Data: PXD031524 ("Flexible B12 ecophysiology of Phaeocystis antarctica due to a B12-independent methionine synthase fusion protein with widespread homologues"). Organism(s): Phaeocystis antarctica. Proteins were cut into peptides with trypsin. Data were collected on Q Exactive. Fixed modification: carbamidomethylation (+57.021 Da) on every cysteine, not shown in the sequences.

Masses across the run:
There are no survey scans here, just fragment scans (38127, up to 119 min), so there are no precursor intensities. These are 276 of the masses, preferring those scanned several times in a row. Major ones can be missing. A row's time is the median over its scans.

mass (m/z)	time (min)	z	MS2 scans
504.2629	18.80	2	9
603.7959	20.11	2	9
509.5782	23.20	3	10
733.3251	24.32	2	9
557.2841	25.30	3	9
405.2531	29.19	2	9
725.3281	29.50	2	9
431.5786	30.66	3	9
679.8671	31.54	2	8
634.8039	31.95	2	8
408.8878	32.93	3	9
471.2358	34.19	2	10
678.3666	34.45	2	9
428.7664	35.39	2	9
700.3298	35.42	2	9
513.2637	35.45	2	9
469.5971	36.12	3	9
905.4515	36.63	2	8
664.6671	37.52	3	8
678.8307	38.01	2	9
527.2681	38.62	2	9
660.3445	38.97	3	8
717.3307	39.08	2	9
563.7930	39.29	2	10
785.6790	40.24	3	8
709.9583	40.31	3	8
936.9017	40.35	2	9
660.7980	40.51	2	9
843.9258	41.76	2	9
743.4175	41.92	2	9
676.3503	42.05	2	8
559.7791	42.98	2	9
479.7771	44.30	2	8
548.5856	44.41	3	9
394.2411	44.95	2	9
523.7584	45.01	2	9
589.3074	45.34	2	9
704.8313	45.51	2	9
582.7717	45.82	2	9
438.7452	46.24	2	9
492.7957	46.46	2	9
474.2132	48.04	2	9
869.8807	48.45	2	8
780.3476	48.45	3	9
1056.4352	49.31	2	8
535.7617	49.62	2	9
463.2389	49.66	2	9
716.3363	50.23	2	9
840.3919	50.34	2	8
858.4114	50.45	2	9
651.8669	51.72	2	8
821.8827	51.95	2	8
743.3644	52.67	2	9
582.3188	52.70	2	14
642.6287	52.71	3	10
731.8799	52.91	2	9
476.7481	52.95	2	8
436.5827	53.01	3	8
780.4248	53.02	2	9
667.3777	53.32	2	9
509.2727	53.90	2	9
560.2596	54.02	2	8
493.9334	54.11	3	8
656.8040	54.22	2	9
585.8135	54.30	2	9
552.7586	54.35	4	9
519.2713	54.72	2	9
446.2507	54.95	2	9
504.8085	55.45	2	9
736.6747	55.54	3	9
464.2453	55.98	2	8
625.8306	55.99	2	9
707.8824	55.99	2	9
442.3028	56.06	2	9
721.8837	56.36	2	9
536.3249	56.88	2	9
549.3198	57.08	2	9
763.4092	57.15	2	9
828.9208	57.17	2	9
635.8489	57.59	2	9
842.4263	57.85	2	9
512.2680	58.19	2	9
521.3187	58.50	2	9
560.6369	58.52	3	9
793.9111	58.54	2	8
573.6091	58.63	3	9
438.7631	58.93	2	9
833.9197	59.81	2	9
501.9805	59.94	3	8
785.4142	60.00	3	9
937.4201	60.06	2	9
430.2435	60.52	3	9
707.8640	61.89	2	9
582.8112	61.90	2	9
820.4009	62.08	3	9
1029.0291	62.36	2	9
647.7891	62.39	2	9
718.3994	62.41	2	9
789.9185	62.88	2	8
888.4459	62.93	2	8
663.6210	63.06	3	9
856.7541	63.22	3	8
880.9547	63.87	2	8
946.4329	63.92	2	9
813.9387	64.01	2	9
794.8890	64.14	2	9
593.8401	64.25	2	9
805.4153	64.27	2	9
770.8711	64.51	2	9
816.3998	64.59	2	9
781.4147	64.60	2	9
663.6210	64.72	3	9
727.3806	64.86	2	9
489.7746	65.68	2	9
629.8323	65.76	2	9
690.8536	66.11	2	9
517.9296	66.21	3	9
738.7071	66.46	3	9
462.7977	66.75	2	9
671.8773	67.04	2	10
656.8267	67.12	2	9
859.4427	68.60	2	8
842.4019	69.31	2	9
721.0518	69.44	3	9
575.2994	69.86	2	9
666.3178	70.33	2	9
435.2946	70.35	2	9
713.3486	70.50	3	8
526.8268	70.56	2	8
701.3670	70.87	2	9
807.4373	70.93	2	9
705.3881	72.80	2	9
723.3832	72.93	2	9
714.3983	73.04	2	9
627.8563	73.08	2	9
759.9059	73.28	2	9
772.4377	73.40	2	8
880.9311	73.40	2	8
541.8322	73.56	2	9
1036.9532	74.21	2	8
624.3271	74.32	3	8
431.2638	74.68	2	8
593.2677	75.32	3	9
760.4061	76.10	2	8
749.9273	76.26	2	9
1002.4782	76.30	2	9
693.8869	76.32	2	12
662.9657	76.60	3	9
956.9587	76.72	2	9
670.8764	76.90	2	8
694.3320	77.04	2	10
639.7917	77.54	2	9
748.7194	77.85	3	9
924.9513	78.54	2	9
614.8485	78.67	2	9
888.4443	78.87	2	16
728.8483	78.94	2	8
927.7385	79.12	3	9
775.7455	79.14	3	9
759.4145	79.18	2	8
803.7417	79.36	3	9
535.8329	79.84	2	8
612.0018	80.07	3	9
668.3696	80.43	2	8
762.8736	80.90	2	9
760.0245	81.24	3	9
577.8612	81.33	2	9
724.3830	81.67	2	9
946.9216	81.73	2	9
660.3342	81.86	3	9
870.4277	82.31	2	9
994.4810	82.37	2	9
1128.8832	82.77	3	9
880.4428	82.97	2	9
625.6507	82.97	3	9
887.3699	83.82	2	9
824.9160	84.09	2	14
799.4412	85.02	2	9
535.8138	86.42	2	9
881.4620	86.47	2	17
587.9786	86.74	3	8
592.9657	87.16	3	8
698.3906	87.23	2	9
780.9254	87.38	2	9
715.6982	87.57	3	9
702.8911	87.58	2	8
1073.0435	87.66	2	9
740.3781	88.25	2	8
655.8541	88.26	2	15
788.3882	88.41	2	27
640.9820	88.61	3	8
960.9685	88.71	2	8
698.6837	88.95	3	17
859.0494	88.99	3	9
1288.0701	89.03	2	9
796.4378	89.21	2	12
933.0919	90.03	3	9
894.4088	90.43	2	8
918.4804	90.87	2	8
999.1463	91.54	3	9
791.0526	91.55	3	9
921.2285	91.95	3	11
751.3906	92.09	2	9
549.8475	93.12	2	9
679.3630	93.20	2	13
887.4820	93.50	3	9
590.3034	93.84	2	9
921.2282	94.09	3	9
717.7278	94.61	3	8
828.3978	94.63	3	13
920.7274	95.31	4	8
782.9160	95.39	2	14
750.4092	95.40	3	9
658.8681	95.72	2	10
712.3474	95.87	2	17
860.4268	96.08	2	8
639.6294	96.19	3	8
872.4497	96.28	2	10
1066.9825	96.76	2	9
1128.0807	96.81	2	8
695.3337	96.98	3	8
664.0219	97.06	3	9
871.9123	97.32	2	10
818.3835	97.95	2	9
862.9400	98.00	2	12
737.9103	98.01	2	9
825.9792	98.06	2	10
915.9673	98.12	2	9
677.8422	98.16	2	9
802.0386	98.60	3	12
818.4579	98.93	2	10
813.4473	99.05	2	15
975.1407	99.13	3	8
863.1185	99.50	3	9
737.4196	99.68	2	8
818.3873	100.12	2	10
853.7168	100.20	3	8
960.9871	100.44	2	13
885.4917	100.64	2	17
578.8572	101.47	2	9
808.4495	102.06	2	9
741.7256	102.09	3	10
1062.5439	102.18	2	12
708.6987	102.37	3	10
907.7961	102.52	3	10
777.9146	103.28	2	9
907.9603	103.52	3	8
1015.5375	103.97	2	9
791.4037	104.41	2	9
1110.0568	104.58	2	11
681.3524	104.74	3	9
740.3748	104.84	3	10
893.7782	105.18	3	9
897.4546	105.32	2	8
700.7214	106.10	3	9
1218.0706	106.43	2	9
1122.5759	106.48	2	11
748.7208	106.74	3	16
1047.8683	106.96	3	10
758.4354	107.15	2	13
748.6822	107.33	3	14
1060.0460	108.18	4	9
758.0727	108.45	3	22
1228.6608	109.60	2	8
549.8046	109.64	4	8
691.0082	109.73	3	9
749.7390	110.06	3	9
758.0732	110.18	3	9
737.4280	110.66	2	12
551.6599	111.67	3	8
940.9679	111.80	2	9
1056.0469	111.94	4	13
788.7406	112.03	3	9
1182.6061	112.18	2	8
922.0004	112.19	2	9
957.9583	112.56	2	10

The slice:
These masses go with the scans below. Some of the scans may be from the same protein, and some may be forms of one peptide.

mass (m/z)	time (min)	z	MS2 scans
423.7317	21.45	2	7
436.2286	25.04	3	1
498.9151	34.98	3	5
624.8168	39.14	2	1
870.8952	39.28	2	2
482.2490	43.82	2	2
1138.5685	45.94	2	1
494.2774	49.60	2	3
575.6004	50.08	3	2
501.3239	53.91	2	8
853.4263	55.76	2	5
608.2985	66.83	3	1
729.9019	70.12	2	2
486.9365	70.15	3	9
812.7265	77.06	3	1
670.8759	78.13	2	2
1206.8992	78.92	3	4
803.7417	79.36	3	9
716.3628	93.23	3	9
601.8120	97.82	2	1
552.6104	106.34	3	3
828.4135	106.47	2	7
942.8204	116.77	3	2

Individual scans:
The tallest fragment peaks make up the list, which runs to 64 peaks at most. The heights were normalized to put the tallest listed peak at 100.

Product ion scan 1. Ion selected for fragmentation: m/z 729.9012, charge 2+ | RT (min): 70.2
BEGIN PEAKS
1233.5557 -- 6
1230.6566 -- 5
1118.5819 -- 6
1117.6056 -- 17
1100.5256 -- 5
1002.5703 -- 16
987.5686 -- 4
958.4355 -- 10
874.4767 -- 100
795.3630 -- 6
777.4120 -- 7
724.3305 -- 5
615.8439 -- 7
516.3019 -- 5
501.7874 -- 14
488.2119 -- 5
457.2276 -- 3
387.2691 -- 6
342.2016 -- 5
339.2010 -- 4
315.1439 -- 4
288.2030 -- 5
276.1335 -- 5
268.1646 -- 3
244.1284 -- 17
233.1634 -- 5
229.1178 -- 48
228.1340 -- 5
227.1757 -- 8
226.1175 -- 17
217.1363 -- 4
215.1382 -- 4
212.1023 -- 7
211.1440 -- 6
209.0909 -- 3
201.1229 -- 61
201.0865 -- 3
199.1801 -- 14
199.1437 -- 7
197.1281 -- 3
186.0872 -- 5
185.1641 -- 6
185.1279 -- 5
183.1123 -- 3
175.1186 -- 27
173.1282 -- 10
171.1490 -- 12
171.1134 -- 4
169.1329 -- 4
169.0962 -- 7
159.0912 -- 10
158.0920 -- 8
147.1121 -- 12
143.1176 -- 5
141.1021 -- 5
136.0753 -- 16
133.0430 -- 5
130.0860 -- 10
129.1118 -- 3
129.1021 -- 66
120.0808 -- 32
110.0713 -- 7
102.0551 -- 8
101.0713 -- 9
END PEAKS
Peptide call: DLLDKPNFEVIR
P(correct): 99%
From: NAD-dependent epimerase/dehydratase domain-containing protein (PANT1444_LOCUS9660, A0A7S0EJQ0)
Assigned peaks: 175.1186: y1; 288.2030: y2; 387.2691: y3; 874.4767: y7; 1002.5703: y8; 501.7874: y8++; 1117.6056: y9; 615.8439: y10++; 229.1178: b2; 342.2016: b3; 457.2276: b4; 158.0920: y1-NH3; 201.1229: a2; 199.1801: internal LL-CO; 212.1023: internal PN; 227.1757: internal LL; 244.1284: internal DK; 488.2119: internal PNFE; 102.0551: Imm-E; 120.0808: Imm-F; 129.1118: Imm-R

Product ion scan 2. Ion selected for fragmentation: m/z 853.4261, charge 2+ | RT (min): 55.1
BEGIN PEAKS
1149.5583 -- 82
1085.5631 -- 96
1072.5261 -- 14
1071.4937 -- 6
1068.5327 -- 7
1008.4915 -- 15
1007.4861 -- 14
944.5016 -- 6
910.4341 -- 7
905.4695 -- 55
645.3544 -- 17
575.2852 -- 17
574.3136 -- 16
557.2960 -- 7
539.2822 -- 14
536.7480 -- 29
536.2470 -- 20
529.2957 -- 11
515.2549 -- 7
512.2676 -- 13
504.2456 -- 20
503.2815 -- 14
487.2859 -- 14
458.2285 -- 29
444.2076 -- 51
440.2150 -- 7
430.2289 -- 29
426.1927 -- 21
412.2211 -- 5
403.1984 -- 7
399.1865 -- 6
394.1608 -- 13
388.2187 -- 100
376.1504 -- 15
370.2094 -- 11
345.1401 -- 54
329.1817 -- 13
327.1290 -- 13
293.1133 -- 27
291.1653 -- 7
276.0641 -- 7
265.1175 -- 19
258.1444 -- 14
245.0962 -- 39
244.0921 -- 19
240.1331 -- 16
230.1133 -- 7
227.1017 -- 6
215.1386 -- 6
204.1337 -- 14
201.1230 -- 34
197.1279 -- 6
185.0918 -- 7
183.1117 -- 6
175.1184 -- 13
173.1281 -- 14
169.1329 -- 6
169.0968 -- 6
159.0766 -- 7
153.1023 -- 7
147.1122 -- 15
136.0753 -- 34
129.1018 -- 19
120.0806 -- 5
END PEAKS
Peptide call: unknown

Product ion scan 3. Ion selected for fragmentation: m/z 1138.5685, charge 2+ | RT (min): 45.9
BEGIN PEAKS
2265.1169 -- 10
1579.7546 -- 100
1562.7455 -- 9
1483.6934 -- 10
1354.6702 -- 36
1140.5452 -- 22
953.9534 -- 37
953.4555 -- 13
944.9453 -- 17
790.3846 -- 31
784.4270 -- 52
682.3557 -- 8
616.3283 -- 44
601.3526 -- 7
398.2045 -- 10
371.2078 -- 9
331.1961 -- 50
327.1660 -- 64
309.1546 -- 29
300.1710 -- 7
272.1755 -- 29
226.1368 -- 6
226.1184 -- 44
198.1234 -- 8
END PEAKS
Peptide call: WIAPQTPGAGGTPEEPAPSTPSK
P(correct): 90%
From: PCI domain-containing protein (PANT1444_LOCUS991, A0A7S0DX25)
Assigned peaks: 331.1961: y3; 616.3283: y6; 784.4270: y8; 1354.6702: y14; 1579.7546: y17; 790.3846: y17++; 953.4555: y20++; 300.1710: b2; 371.2078: b3; 1562.7455: y17-NH3; 944.9453: y20-NH3++; 272.1755: a2; 198.1234: internal PQ-CO; 226.1184: internal PQ; 309.1546: internal PQT-H2O; 327.1660: internal PQT; 398.2045: internal APQT

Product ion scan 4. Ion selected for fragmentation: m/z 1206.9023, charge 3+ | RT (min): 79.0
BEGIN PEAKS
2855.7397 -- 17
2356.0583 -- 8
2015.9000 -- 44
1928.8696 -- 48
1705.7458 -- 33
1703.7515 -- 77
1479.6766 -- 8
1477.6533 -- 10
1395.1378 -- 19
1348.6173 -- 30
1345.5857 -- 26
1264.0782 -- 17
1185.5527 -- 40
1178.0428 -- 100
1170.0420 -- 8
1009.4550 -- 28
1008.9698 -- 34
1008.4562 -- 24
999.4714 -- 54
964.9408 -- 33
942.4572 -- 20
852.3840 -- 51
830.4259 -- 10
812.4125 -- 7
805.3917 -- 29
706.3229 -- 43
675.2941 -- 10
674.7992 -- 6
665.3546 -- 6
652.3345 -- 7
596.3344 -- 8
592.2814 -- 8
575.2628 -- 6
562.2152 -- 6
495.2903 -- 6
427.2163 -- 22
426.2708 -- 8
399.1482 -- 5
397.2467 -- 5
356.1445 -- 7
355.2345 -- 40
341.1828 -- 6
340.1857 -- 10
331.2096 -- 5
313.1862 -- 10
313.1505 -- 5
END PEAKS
Peptide call: ILQASTSEVYGDPEISPQPEEYWGHVNCTGVR
P(correct): 99%
From: NAD-dependent epimerase/dehydratase domain-containing protein (PANT1444_LOCUS9660, A0A7S0EJQ0)
Assigned peaks: 331.2096: y3; 592.2814: y5; 706.3229: y6; 805.3917: y7; 942.4572: y8; 999.4714: y9; 1185.5527: y10; 1348.6173: y11; 1477.6533: y12; 1703.7515: y14; 852.3840: y14++; 1928.8696: y16; 964.9408: y16++; 2015.9000: y17; 1008.4562: y17++; 1178.0428: y20++; 1264.0782: y22++; 1345.5857: y23++; 1395.1378: y24++; 355.2345: b3; 426.2708: b4; 830.4259: b8; 575.2628: y5-NH3; 495.2903: b5-H2O; 596.3344: b6-H2O; 812.4125: b8-H2O; 313.1505: internal SPQ; 313.1862: internal LQA; 340.1857: internal PEI; 356.1445: internal PEE; 399.1482: internal GDPE; 427.2163: internal PEIS

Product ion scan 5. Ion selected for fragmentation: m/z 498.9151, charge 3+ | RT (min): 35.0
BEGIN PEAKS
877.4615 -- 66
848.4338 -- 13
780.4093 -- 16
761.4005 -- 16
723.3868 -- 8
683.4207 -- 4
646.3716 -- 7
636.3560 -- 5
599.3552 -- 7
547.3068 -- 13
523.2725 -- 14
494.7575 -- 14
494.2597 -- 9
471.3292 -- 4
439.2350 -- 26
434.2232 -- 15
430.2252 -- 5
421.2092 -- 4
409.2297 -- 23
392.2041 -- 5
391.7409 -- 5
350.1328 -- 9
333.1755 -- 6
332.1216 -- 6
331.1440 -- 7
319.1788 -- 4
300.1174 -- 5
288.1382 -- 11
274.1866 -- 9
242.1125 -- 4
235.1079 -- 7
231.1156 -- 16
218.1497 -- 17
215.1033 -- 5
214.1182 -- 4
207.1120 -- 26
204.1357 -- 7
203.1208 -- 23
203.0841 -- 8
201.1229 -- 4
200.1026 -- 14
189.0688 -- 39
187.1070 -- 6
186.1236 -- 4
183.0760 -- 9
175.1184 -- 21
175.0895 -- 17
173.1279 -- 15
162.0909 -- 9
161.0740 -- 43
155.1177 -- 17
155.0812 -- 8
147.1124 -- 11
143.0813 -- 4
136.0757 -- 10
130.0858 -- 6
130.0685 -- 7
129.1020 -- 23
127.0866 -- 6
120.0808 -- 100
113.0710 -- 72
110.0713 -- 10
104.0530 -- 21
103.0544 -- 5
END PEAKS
Peptide call: GMVMAQPGSINPHR
P(correct): 99%
From: Elongation factor Tu (tufA, G9FI86)
Assigned peaks: 175.1184: y1; 409.2297: y3; 523.2725: y4; 636.3560: y5; 723.3868: y6; 780.4093: y7; 877.4615: y8; 439.2350: y8++; 189.0688: b2; 288.1382: b3; 392.2041: y3-NH3; 430.2252: y8-H2O++; 494.2597: y9-H2O++; 161.0740: a2; 242.1125: internal PGS; 331.1440: internal MAQ; 104.0530: Imm-M; 110.0713: Imm-H

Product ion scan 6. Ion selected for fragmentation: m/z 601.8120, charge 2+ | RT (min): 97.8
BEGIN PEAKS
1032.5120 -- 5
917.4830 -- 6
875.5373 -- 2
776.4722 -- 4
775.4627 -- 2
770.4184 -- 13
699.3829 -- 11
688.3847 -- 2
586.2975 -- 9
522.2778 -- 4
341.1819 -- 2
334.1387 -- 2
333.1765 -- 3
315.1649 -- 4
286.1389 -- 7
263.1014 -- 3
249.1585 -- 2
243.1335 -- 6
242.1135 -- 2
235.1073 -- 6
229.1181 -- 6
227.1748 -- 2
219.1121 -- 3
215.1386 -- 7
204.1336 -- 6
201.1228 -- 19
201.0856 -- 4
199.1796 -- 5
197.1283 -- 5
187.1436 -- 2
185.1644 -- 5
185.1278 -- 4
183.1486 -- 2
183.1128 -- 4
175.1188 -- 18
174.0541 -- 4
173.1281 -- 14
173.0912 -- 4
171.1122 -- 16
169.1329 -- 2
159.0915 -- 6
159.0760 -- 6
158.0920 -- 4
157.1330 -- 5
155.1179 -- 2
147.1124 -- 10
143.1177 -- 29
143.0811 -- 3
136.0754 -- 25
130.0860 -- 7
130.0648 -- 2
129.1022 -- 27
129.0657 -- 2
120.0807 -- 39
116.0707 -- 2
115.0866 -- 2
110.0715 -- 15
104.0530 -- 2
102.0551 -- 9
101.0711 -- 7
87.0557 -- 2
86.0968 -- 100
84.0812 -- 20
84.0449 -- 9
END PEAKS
Peptide call: GLDFAITYFR
P(correct): 99%
From: NAD-dependent epimerase/dehydratase domain-containing protein (PANT1444_LOCUS9660, A0A7S0EJQ0)
Assigned peaks: 175.1188: y1; 586.2975: y4; 699.3829: y5; 770.4184: y6; 917.4830: y7; 1032.5120: y8; 171.1122: b2; 286.1389: b3; 158.0920: y1-NH3; 143.1177: a2; 157.1330: internal AI-CO; 185.1278: internal AI; 187.1436: internal IT-CO; 197.1283: internal IT-H2O; 201.1228: internal LD-CO; 215.1386: internal IT; 219.1121: internal FA; 229.1181: internal LD; 235.1073: internal DF-CO; 263.1014: internal DF; 334.1387: internal DFA; 86.0968: Imm-L/I; 120.0807: Imm-F; 136.0754: Imm-Y

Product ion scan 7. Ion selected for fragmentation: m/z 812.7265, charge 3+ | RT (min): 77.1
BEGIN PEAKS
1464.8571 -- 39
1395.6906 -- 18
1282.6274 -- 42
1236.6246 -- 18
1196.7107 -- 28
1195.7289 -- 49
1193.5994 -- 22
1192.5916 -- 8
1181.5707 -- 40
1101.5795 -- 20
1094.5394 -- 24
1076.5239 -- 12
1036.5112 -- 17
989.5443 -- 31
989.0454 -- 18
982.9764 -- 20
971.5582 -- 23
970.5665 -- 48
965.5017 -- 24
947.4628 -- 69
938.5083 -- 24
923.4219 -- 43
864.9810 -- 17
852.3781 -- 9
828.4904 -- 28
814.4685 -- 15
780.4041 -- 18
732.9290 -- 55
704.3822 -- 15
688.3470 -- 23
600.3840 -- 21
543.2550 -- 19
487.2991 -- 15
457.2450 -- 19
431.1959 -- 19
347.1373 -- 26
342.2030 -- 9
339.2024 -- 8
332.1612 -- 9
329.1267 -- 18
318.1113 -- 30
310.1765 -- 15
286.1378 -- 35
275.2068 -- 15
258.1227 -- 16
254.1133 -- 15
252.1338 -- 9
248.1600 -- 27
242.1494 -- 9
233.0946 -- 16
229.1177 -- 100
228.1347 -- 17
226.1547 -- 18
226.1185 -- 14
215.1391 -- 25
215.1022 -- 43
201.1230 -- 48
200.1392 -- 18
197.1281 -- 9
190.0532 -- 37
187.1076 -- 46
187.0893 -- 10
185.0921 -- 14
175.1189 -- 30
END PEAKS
Peptide call: DVAWAPSLGSSESLIASCSQDKK
P(correct): 90%
From: Protein transport protein SEC13 (PANT1444_LOCUS6258, A0A7S0HFZ6)
Assigned peaks: 275.2068: y2; 852.3781: y7; 923.4219: y8; 1036.5112: y9; 1236.6246: y11; 947.4628: y18++; 982.9764: y19++; 215.1022: b2; 286.1378: b3; 543.2550: b5; 187.1076: a2

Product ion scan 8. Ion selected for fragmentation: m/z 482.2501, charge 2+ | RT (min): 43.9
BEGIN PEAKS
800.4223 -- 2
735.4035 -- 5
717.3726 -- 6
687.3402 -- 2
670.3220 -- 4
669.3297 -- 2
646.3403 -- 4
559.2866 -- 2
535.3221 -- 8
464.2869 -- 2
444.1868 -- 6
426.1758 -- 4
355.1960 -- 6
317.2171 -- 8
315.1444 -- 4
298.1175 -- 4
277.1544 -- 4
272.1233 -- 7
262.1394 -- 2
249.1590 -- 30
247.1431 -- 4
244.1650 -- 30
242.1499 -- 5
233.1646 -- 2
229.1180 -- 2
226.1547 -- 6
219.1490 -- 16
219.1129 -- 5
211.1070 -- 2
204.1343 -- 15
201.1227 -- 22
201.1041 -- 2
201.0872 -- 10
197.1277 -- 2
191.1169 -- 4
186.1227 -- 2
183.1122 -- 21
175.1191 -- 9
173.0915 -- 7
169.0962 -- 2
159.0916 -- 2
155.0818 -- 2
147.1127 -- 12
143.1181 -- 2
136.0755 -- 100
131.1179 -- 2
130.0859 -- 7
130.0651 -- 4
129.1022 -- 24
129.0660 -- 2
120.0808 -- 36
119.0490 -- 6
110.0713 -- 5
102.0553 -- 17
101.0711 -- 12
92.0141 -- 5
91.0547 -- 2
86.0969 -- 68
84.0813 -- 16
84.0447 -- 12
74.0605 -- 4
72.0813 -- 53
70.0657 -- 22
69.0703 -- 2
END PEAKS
Peptide call: YLQWEPK
P(correct): 99%
From: NAD-dependent epimerase/dehydratase domain-containing protein (PANT1444_LOCUS9660, A0A7S0EJQ0)
Assigned peaks: 147.1127: y1; 244.1650: y2; 559.2866: y4; 687.3402: y5; 800.4223: y6; 277.1544: b2; 129.1022: y1-H2O; 130.0859: y1-NH3; 226.1547: y2-H2O; 355.1960: y3-H2O; 669.3297: y5-H2O; 670.3220: y5-NH3; 249.1590: a2; 242.1499: internal LQ; 315.1444: internal QW; 426.1758: internal QWE-H2O; 444.1868: internal QWE; 70.0657: Imm-P; 84.0447: Imm-E-H2O; 84.0813: Imm-K-NH3; 86.0969: Imm-L/I; 101.0711: Imm-Q; 102.0553: Imm-E; 136.0755: Imm-Y; 159.0916: Imm-W
Another precursor seems to contribute: EVAEAFLGK, 2+, precursor 482.26. Ions: 204.1343: y2; 229.1180: b2; 317.2171: y3; 464.2869: y4; 535.3221: y5; 735.4035: y7

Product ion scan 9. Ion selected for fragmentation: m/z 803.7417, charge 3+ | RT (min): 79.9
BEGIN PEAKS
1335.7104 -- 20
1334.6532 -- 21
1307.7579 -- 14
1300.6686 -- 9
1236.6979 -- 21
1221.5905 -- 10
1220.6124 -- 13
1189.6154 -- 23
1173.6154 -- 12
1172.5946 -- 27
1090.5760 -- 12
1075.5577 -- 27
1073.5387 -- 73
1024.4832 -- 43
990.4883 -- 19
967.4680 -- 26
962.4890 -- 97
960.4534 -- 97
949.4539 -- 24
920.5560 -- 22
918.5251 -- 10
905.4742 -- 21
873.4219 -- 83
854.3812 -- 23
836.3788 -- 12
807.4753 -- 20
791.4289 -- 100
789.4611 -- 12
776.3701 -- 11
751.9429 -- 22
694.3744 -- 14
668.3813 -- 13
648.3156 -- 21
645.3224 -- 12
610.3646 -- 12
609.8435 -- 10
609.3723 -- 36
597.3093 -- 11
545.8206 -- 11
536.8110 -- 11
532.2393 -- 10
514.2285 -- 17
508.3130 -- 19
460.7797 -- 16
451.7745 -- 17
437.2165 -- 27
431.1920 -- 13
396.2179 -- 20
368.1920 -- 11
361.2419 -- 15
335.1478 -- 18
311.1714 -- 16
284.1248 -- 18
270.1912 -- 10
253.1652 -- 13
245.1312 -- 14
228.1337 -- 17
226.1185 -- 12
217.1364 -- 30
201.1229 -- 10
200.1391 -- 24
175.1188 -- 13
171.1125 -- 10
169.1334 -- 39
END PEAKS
Peptide call: LMNQEHTIGPVNIGNPGEFTIK
P(correct): 90%
From: NAD-dependent epimerase/dehydratase domain-containing protein (PANT1444_LOCUS9660, A0A7S0EJQ0)
Assigned peaks: 361.2419: y3; 508.3130: y4; 694.3744: y6; 791.4289: y7; 396.2179: y7++; 905.4742: y8; 962.4890: y9; 1075.5577: y10; 1189.6154: y11; 245.1312: b2; 854.3812: b7; 967.4680: b8; 1024.4832: b9; 1220.6124: b11; 1334.6532: b12; 1172.5946: y11-NH3; 836.3788: b7-H2O; 949.4539: b8-H2O; 217.1364: a2; 284.1248: internal PGE; 311.1714: internal PVN; 368.1920: internal GPVN; 431.1920: internal PGEF; 532.2393: internal PGEFT; 645.3224: internal PGEFTI

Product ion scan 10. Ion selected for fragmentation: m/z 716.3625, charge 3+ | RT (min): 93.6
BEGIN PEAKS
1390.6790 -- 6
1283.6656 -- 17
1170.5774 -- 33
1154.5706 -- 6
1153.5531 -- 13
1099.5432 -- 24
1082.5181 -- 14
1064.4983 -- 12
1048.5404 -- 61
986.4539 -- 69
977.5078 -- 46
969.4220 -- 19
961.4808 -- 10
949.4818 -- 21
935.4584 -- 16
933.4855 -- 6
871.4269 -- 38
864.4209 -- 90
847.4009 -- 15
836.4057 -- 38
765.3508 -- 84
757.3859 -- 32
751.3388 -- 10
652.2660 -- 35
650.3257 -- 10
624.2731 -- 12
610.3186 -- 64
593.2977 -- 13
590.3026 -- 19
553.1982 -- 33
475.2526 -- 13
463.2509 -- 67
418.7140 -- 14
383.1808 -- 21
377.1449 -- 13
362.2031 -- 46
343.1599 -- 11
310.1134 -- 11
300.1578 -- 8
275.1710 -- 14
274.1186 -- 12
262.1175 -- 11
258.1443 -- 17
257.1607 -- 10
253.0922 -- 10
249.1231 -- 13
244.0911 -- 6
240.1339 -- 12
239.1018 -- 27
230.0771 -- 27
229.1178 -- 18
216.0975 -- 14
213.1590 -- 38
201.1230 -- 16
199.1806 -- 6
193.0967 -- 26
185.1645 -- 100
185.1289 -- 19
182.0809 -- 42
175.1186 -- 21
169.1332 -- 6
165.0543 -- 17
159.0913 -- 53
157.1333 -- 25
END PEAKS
Peptide call: LVNEGHDVIALDNFFTSQK
P(correct): 99%
From: NAD-dependent epimerase/dehydratase domain-containing protein (PANT1444_LOCUS9660, A0A7S0EJQ0)
Assigned peaks: 275.1710: y2; 362.2031: y3; 463.2509: y4; 610.3186: y5; 757.3859: y6; 871.4269: y7; 986.4539: y8; 1099.5432: y9; 1170.5774: y10; 1283.6656: y11; 213.1590: b2; 650.3257: b6; 765.3508: b7; 383.1808: b7++; 864.4209: b8; 977.5078: b9; 1048.5404: b10; 257.1607: y2-H2O; 258.1443: y2-NH3; 593.2977: y5-NH3; 969.4220: y8-NH3; 1082.5181: y9-NH3; 1153.5531: y10-NH3; 847.4009: b8-NH3; 185.1645: a2; 157.1333: internal IA-CO; 185.1289: internal IA; 201.1230: internal LD-CO; 216.0975: internal SQ; 229.1178: internal LD; 230.0771: internal DN; 244.0911: internal NE; 249.1231: internal FT; 253.0922: internal HD; 262.1175: internal NF; 310.1134: internal GHD; 343.1599: internal VNE; 377.1449: internal DNF

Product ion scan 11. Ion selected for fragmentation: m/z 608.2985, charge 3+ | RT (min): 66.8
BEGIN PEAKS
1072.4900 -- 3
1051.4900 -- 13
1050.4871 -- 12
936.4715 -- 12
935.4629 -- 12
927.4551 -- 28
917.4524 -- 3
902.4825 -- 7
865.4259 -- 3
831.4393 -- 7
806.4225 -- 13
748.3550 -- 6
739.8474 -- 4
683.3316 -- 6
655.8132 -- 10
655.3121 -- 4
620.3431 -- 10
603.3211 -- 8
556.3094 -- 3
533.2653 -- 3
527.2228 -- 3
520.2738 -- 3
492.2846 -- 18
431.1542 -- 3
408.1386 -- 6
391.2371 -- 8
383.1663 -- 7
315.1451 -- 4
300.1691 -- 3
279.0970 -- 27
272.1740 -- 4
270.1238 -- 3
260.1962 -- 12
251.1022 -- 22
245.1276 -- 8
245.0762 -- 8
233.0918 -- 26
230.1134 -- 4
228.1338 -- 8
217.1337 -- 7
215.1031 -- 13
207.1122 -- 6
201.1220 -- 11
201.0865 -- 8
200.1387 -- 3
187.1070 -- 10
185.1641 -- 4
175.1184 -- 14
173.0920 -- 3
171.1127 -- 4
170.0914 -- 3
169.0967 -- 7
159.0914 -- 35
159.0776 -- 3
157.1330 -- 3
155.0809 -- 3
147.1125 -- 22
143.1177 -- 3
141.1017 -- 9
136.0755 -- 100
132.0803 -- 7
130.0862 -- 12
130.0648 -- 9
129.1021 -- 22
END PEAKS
Peptide call: VDIWSGTHPFYTGSQK
P(correct): 90%
From: Large ribosomal subunit protein bL31 (rpl31, G9FI83)
Assigned peaks: 147.1125: y1; 520.2738: y5; 683.3316: y6; 927.4551: y8; 655.3121: y12++; 748.3550: y13++; 215.1031: b2; 129.1021: y1-H2O; 130.0862: y1-NH3; 173.0920: y3-NH3++; 739.8474: y13-NH3++; 187.1070: a2; 383.1663: internal SGTH; 136.0755: Imm-Y; 159.0914: Imm-W

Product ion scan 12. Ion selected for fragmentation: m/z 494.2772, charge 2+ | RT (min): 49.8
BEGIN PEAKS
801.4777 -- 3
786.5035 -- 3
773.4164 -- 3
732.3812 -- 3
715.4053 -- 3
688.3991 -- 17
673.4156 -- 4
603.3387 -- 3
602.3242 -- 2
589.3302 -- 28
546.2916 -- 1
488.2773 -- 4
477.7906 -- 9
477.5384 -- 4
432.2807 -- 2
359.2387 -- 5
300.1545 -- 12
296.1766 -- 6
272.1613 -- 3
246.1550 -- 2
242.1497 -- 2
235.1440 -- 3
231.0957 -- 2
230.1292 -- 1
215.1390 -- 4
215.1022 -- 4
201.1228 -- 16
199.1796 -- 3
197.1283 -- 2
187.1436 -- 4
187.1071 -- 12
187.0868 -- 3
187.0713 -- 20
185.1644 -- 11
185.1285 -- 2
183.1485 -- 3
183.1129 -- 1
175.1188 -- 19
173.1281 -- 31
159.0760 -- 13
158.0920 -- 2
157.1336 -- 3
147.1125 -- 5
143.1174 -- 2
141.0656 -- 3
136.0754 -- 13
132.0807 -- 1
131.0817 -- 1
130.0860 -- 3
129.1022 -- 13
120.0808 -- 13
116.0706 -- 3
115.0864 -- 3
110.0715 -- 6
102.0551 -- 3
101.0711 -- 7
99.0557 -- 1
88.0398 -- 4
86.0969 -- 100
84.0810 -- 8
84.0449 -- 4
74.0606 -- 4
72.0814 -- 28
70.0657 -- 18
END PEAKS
Peptide call: DALVTELAR
P(correct): 99%
From: peptidylprolyl isomerase (PANT1444_LOCUS20261, A0A7S0NF69)
Assigned peaks: 175.1188: y1; 246.1550: y2; 359.2387: y3; 488.2773: y4; 589.3302: y5; 688.3991: y6; 801.4777: y7; 187.0713: b2; 300.1545: b3; 158.0920: y1-NH3; 88.0398: a1; 159.0760: a2; 272.1613: a3; 157.1336: internal AL-CO; 173.1281: internal VT-CO; 183.1129: internal VT-H2O; 185.1285: internal AL; 201.1228: internal VT; 231.0957: internal TE; 72.0814: Imm-V; 74.0606: Imm-T; 84.0449: Imm-E-H2O; 86.0969: Imm-L/I; 102.0551: Imm-E

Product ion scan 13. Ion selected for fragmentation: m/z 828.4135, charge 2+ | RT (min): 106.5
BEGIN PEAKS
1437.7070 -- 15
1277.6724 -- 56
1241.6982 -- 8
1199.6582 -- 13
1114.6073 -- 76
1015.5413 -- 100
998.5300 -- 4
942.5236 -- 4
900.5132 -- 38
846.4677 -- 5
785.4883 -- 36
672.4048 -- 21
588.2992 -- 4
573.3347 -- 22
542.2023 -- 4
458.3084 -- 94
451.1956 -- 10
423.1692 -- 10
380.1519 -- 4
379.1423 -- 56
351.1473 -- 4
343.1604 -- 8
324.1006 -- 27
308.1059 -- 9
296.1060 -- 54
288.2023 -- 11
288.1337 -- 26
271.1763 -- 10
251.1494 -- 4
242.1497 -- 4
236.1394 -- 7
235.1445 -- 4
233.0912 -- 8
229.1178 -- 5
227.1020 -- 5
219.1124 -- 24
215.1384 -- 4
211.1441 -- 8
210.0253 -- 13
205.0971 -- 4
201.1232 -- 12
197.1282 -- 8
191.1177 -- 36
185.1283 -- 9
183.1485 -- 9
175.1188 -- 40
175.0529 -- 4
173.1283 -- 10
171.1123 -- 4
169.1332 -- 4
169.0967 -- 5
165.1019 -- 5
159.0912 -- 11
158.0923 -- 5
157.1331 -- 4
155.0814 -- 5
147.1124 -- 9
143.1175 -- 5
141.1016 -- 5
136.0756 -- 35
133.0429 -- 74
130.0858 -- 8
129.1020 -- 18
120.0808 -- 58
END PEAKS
Peptide call: AFCYVDDLVDGLIR
P(correct): 90%
From: NAD-dependent epimerase/dehydratase domain-containing protein (PANT1444_LOCUS9660, A0A7S0EJQ0)
Assigned peaks: 175.1188: y1; 288.2023: y2; 458.3084: y4; 573.3347: y5; 672.4048: y6; 785.4883: y7; 900.5132: y8; 1015.5413: y9; 1114.6073: y10; 1277.6724: y11; 1437.7070: y12; 219.1124: b2; 379.1423: b3; 542.2023: b4; 158.0923: y1-NH3; 271.1763: y2-NH3; 191.1177: a2; 351.1473: a3; 143.1175: internal GL-CO; 171.1123: internal GL; 201.1232: internal DL-CO; 229.1178: internal DL; 296.1060: internal CY-CO; 308.1059: internal FC; 324.1006: internal CY; 423.1692: internal CYV; 120.0808: Imm-F; 133.0429: Imm-C(cam); 136.0756: Imm-Y

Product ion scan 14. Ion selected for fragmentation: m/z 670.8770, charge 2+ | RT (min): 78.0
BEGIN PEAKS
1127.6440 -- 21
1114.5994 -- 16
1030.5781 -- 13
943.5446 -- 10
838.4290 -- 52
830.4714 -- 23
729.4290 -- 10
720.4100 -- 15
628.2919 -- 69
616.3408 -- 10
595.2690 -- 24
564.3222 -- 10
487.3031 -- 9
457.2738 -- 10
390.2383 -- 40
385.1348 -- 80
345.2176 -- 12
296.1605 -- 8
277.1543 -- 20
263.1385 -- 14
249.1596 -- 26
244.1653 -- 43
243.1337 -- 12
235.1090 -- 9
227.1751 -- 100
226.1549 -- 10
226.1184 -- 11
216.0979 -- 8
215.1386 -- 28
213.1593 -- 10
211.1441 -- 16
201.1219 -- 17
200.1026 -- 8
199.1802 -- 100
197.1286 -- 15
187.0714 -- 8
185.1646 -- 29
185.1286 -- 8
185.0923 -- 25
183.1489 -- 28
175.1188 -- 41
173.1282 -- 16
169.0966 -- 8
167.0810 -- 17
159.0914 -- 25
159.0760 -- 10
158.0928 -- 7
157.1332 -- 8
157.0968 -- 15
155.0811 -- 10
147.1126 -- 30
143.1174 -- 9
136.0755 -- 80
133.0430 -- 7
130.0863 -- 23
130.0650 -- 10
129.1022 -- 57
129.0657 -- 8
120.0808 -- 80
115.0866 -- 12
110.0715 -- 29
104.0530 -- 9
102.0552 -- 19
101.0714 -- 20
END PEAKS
Peptide call: IIYLPLPGDDPK
P(correct): 99%
From: NAD-dependent epimerase/dehydratase domain-containing protein (PANT1444_LOCUS9660, A0A7S0EJQ0)
Assigned peaks: 147.1126: y1; 244.1653: y2; 628.2919: y6; 838.4290: y8; 227.1751: b2; 390.2383: b3; 129.1022: y1-H2O; 130.0863: y1-NH3; 226.1549: y2-H2O; 199.1802: a2; 385.1348: internal PGDD; 595.2690: internal PLPGDD; 136.0755: Imm-Y

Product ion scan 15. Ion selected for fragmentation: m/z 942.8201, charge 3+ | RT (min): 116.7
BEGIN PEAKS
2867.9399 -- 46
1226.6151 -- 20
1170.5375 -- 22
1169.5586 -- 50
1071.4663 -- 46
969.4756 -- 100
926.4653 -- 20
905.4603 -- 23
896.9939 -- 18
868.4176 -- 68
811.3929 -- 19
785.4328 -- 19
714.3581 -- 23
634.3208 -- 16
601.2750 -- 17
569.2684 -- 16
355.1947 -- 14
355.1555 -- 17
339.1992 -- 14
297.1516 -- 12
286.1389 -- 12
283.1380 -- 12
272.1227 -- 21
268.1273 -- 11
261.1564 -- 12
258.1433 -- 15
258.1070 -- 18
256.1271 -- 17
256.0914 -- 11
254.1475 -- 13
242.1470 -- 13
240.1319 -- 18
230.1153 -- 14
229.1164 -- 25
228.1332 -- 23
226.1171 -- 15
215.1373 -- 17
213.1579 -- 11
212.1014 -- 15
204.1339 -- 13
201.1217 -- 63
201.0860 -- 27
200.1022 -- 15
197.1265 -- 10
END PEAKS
Peptide call: VGDTVEIVGLKDTQTTTVTGIEM(+15.99)FQK
P(correct): 90%
From: Elongation factor Tu (tufA, G9FI86)
Assigned peaks: 569.2684: y4; 811.3929: y6; 868.4176: y7; 272.1227: b3; 601.2750: b6; 714.3581: b7; 258.1433: y2-NH3; 905.4603: y8-CH4SO; 355.1555: b4-H2O

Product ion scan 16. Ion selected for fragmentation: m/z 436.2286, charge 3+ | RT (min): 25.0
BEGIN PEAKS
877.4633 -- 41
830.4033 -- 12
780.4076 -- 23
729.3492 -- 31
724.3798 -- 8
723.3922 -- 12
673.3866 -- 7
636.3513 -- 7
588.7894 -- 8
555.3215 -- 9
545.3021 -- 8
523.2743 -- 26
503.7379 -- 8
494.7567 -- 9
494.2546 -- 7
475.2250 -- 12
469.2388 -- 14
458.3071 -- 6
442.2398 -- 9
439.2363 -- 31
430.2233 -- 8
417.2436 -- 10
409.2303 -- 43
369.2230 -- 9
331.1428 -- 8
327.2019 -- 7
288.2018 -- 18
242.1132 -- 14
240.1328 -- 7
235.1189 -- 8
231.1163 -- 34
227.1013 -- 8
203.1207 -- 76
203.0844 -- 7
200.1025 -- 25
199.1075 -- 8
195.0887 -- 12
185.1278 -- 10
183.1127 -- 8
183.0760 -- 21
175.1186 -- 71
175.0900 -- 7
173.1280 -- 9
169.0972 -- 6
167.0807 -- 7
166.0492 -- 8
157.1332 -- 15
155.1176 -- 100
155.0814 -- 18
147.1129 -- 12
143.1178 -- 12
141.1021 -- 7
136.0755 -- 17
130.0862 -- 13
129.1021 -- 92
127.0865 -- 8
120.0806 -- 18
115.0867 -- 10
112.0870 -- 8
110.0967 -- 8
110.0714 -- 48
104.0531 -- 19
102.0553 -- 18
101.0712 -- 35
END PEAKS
Against scan 5, this peptide measures about 188.06 Da lighter. Recurring here: scan 5's y1, y3, y4, y5, y6, y7, y8 and y8++.
Peptide call: VMAQPGSINPHR
P(correct): 99%
From: Elongation factor Tu (tufA, G9FI86)
Assigned peaks: 175.1186: y1; 409.2303: y3; 523.2743: y4; 636.3513: y5; 723.3922: y6; 780.4076: y7; 877.4633: y8; 439.2363: y8++; 231.1163: b2; 494.2546: y9-H2O++; 494.7567: y9-NH3++; 203.1207: a2; 430.2233: parent-H2O+++; 242.1132: internal PGS; 331.1428: internal MAQ; 469.2388: internal PGSIN; 101.0712: Imm-Q; 104.0531: Imm-M; 110.0714: Imm-H; 112.0870: Imm-R-NH3

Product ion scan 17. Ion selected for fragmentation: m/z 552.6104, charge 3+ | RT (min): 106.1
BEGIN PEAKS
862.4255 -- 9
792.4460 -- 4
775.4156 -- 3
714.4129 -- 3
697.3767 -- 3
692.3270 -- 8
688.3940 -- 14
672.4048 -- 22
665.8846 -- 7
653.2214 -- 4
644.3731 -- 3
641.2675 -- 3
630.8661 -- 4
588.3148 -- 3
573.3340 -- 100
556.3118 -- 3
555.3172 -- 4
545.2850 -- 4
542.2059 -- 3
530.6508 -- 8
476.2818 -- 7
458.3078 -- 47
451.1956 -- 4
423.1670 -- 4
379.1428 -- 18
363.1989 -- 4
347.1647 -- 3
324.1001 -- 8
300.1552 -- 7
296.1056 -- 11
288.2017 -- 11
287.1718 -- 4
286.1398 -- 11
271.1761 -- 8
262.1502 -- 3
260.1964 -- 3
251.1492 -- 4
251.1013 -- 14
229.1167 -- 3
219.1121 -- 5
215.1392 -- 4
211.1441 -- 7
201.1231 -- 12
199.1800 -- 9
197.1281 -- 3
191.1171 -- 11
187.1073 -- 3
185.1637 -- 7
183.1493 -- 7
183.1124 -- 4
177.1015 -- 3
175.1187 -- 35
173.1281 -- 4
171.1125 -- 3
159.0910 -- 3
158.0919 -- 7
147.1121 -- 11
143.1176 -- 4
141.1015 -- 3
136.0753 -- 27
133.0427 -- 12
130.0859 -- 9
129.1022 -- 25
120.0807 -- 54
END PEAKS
The same neutral mass as scan 13, at another charge and at about the same time. The peaks in common include that scan's b2, b3, b4, y1, y2, y4, y5 and y6.
Peptide call: AFCYVDDLVDGLIR
P(correct): 99%
From: NAD-dependent epimerase/dehydratase domain-containing protein (PANT1444_LOCUS9660, A0A7S0EJQ0)
Assigned peaks: 175.1187: y1; 288.2017: y2; 458.3078: y4; 573.3340: y5; 287.1718: y5++; 672.4048: y6; 219.1121: b2; 379.1428: b3; 542.2059: b4; 641.2675: b5; 158.0919: y1-NH3; 271.1761: y2-NH3; 556.3118: y5-NH3; 191.1171: a2; 143.1176: internal GL-CO; 171.1125: internal GL; 201.1231: internal DL-CO; 229.1167: internal DL; 286.1398: internal DGL; 296.1056: internal CY-CO; 324.1001: internal CY; 423.1670: internal CYV; 120.0807: Imm-F; 133.0427: Imm-C(cam); 136.0753: Imm-Y

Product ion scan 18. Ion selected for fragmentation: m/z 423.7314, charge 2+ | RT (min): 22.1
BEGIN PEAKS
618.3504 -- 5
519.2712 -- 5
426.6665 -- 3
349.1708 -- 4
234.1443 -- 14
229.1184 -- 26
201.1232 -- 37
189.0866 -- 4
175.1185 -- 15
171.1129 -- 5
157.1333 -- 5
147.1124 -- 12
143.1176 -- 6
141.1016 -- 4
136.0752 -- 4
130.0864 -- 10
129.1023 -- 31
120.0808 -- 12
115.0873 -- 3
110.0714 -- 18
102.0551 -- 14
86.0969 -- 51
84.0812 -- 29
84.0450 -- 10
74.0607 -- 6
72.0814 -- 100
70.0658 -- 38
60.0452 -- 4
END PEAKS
Peptide call: VEVAVDSK
P(correct): 99%
From: Small ribosomal subunit protein eS1 (PANT1444_LOCUS15629, A0A7S0HQA3)
Assigned peaks: 147.1124: y1; 234.1443: y2; 349.1708: y3; 519.2712: y5; 618.3504: y6; 229.1184: b2; 129.1023: y1-H2O; 130.0864: y1-NH3; 201.1232: a2; 143.1176: internal VA-CO; 171.1129: internal VA; 60.0452: Imm-S; 72.0814: Imm-V; 84.0450: Imm-E-H2O; 84.0812: Imm-K-NH3; 102.0551: Imm-E

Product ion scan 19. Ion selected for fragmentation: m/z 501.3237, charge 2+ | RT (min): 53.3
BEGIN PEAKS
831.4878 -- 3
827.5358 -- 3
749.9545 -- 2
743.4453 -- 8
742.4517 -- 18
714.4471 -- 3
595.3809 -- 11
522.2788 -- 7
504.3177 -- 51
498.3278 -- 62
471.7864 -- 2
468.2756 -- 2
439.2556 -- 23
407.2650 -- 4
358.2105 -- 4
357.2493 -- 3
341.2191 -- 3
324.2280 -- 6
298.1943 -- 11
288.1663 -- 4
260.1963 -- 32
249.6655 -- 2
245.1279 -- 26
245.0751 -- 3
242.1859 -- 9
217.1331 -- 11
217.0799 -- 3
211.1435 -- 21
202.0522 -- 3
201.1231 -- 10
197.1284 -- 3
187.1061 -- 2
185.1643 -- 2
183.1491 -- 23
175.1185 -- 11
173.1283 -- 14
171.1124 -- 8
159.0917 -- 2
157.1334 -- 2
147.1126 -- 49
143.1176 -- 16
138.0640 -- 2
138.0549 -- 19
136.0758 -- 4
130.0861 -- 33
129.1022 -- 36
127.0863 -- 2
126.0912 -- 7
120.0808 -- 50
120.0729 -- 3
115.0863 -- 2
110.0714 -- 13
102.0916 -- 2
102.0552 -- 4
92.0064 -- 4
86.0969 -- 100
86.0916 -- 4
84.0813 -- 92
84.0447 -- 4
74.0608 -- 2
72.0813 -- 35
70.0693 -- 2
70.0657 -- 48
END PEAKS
Peptide call: K(+42.05)VLDPFLK
P(correct): 40%
From: Small ribosomal subunit protein eS1 (PANT1444_LOCUS15629, A0A7S0HQA3), if the peptide is right
Assigned peaks: 147.1126: y1; 260.1963: y2; 407.2650: y3; 504.3177: y4; 498.3278: b4; 249.6655: b4++; 595.3809: b5; 298.1943: b5++; 742.4517: b6; 129.1022: y1-H2O; 130.0861: y1-NH3; 242.1859: y2-H2O; 217.1331: internal PF-CO; 245.1279: internal PF; 358.2105: internal PFL; 70.0657: Imm-P; 72.0813: Imm-V; 84.0813: Imm-K-NH3; 86.0969: Imm-L/I; 120.0808: Imm-F

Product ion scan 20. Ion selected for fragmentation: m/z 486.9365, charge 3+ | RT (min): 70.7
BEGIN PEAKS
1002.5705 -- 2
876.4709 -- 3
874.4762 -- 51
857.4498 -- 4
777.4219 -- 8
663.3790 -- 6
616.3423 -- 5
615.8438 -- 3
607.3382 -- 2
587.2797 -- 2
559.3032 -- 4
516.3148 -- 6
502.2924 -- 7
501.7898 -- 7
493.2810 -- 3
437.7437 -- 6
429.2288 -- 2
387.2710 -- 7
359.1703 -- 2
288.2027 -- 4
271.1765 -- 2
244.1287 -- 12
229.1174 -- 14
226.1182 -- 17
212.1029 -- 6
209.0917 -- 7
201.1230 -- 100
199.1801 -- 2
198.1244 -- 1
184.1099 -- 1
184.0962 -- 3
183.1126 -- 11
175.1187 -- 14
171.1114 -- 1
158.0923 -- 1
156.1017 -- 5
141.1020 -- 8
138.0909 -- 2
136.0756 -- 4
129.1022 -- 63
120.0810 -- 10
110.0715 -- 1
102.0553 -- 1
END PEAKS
The same neutral mass as scan 1, in a different charge state and at about the same time. Recurring here: that scan's b2, y1, y2, y3, y7, y8, y8++ and y10++.
Peptide call: DLLDKPNFEVIR
P(correct): 99%
From: NAD-dependent epimerase/dehydratase domain-containing protein (PANT1444_LOCUS9660, A0A7S0EJQ0)
Assigned peaks: 175.1187: y1; 288.2027: y2; 387.2710: y3; 516.3148: y4; 663.3790: y5; 777.4219: y6; 874.4762: y7; 437.7437: y7++; 1002.5705: y8; 501.7898: y8++; 559.3032: y9++; 615.8438: y10++; 229.1174: b2; 158.0923: y1-NH3; 271.1765: y2-NH3; 857.4498: y7-NH3; 429.2288: y7-NH3++; 493.2810: y8-NH3++; 201.1230: a2; 212.1029: internal PN; 244.1287: internal DK; 359.1703: internal PNF; 587.2797: internal PNFEV; 102.0553: Imm-E; 120.0810: Imm-F; 502.2924: y8++ iso1

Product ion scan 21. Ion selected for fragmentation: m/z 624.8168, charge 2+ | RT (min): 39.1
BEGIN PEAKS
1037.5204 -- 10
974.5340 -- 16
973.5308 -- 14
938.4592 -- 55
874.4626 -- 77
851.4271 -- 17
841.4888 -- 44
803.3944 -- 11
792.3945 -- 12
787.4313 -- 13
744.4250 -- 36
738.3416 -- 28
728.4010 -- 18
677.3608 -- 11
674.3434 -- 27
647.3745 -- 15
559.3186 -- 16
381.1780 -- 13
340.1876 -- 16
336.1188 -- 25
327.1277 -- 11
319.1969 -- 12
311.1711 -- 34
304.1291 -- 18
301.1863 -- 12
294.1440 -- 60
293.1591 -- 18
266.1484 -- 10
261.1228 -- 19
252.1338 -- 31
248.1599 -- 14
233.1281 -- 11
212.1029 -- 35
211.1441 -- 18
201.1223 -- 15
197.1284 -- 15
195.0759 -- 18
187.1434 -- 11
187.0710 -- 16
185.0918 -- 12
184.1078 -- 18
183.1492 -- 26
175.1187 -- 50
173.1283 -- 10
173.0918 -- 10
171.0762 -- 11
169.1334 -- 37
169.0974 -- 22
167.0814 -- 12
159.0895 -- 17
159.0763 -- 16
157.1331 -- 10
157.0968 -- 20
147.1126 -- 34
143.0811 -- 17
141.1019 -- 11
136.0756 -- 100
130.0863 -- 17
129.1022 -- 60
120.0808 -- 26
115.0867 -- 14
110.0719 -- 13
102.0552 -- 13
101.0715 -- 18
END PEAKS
Peptide call: NPVSLDTM(+15.99)SIR
P(correct): 99%
From: Small nuclear ribonucleoprotein Sm D1 (PANT1444_LOCUS1048, A0A7S0H687)
Assigned peaks: 175.1187: y1; 738.3416: y6; 851.4271: y7; 938.4592: y8; 1037.5204: y9; 212.1029: b2; 311.1711: b3; 559.3186: y5-CH4SO; 674.3434: y6-CH4SO; 787.4313: y7-CH4SO; 874.4626: y8-CH4SO; 973.5308: y9-CH4SO; 195.0759: b2-NH3; 293.1591: b3-H2O; 294.1440: b3-NH3; 381.1780: b4-NH3; 184.1078: a2; 336.1188: internal TM(+15.99)S; 974.5340: y9-CH4SO iso1

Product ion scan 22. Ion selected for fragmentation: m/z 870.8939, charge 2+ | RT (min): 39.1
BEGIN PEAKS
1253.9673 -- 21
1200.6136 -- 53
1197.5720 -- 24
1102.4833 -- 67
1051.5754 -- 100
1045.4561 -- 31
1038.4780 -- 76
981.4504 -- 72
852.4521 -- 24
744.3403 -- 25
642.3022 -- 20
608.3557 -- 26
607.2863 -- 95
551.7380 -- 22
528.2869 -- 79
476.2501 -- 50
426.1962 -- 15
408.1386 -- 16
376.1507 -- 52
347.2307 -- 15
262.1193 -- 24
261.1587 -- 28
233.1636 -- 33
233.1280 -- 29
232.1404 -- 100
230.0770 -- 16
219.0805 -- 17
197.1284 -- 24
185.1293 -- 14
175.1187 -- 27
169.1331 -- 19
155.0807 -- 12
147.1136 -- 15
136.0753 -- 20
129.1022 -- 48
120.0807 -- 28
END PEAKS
Peptide call: IFNTYGPGM(+15.99)HPYDGR
P(correct): 99%
From: NAD-dependent epimerase/dehydratase domain-containing protein (PANT1444_LOCUS9660, A0A7S0EJQ0)
Assigned peaks: 175.1187: y1; 232.1404: y2; 607.2863: y5; 744.3403: y6; 1045.4561: y9; 1102.4833: y10; 551.7380: y10++; 261.1587: b2; 476.2501: b4; 981.4504: y9-CH4SO; 1038.4780: y10-CH4SO; 233.1636: a2; 376.1507: internal PYD; 120.0807: Imm-F; 136.0753: Imm-Y

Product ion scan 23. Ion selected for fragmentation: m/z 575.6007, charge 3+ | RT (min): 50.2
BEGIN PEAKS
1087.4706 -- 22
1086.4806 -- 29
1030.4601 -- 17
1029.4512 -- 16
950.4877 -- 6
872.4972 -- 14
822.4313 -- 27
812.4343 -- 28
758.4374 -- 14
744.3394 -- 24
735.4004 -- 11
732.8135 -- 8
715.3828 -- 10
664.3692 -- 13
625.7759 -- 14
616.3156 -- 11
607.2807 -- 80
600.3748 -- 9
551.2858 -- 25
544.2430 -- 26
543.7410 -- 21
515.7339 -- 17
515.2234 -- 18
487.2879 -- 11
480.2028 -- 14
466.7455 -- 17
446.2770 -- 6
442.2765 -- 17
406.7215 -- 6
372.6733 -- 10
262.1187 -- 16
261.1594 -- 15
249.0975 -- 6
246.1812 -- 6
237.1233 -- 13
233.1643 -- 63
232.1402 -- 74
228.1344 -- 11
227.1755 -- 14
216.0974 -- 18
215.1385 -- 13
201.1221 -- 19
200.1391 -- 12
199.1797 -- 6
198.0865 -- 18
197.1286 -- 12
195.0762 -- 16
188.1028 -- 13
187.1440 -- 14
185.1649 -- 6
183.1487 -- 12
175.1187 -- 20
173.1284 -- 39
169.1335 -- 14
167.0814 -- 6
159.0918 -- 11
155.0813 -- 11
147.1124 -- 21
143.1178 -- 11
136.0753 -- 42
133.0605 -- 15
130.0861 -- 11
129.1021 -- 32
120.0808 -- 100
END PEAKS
Against scan 22, this peptide measures about 15.99 Da lighter. The peaks in common include that scan's b2, y1, y2, y5 and y6. Shifted by that mass, divided by the ion's charge: that scan's y9 to 1029.4512, y10 to 1086.4806, y10++ to 543.7410.
Peptide call: IFNTYGPGMHPYDGR
P(correct): 99%
From: NAD-dependent epimerase/dehydratase domain-containing protein (PANT1444_LOCUS9660, A0A7S0EJQ0)
Assigned peaks: 175.1187: y1; 232.1402: y2; 607.2807: y5; 744.3394: y6; 372.6733: y6++; 1029.4512: y9; 515.2234: y9++; 1086.4806: y10; 543.7410: y10++; 732.8135: y13++; 261.1594: b2; 233.1643: a2; 155.0813: internal GP; 188.1028: internal NT-CO; 198.0865: internal NT-H2O; 216.0974: internal NT; 262.1187: internal FN; 120.0808: Imm-F; 136.0753: Imm-Y; 544.2430: y10++ iso1; 1030.4601: y9 iso1
Another precursor seems to contribute: SLQSAIASM(+15.99)VK, 2+, precursor 575.81. Ions: 147.1124: y1; 201.1221: b2; 246.1812: y2; 551.2858: y5; 664.3692: y6; 735.4004: y7; 822.4313: y8; 950.4877: y9

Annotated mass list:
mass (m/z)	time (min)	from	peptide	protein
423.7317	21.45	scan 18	VEVAVDSK	Small ribosomal subunit protein eS1 (A0A7S0HQA3)
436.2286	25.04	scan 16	VMAQPGSINPHR	tufA
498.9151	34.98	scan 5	GMVMAQPGSINPHR	tufA
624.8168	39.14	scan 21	NPVSLDTM(+15.99)SIR	Small nuclear ribonucleoprotein Sm D1 (A0A7S0H687)
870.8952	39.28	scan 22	IFNTYGPGM(+15.99)HPYDGR	NAD-dependent epimerase/dehydratase domain-containing protein (A0A7S0EJQ0)
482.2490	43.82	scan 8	YLQWEPK	NAD-dependent epimerase/dehydratase domain-containing protein (A0A7S0EJQ0)
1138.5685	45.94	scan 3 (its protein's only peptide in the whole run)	WIAPQTPGAGGTPEEPAPSTPSK	PCI domain-containing protein (A0A7S0DX25) (rests on one peptide)
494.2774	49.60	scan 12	DALVTELAR	peptidylprolyl isomerase (A0A7S0NF69)
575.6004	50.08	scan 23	IFNTYGPGMHPYDGR	NAD-dependent epimerase/dehydratase domain-containing protein (A0A7S0EJQ0)
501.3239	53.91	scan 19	K(+42.05)VLDPFLK (only a guess)	Small ribosomal subunit protein eS1 (A0A7S0HQA3), if the peptide is right
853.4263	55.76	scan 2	unlabelled	-
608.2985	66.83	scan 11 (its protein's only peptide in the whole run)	VDIWSGTHPFYTGSQK	rpl31 (rests on one peptide)
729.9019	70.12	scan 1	DLLDKPNFEVIR	NAD-dependent epimerase/dehydratase domain-containing protein (A0A7S0EJQ0)
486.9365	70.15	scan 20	DLLDKPNFEVIR	NAD-dependent epimerase/dehydratase domain-containing protein (A0A7S0EJQ0)
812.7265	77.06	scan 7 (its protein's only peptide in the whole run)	DVAWAPSLGSSESLIASCSQDKK	Protein transport protein SEC13 (A0A7S0HFZ6) (rests on one peptide)
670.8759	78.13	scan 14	IIYLPLPGDDPK	NAD-dependent epimerase/dehydratase domain-containing protein (A0A7S0EJQ0)
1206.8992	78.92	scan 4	ILQASTSEVYGDPEISPQPEEYWGHVNCTGVR	NAD-dependent epimerase/dehydratase domain-containing protein (A0A7S0EJQ0)
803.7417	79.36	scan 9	LMNQEHTIGPVNIGNPGEFTIK	NAD-dependent epimerase/dehydratase domain-containing protein (A0A7S0EJQ0)
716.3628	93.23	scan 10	LVNEGHDVIALDNFFTSQK	NAD-dependent epimerase/dehydratase domain-containing protein (A0A7S0EJQ0)
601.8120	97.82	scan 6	GLDFAITYFR	NAD-dependent epimerase/dehydratase domain-containing protein (A0A7S0EJQ0)
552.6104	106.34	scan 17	AFCYVDDLVDGLIR	NAD-dependent epimerase/dehydratase domain-containing protein (A0A7S0EJQ0)
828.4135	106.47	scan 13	AFCYVDDLVDGLIR	NAD-dependent epimerase/dehydratase domain-containing protein (A0A7S0EJQ0)
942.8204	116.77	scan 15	VGDTVEIVGLKDTQTTTVTGIEM(+15.99)FQK	tufA

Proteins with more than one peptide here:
- Scans 1, 4, 6, 8, 9, 10, 13, 14, 17, 20, 22 and 23: 9 peptides of NAD-dependent epimerase/dehydratase domain-containing protein (PANT1444_LOCUS9660, A0A7S0EJQ0). These scans cover residues 42-60, 65-76, 131-162, 192-206, 232-267, 283-294, 306-312 and 318-327 of its 359 residues.
- Scans 5, 15 and 16: 3 peptides of Elongation factor Tu (tufA, G9FI86). These scans cover residues 249-274 and 300-313 of its 409 residues.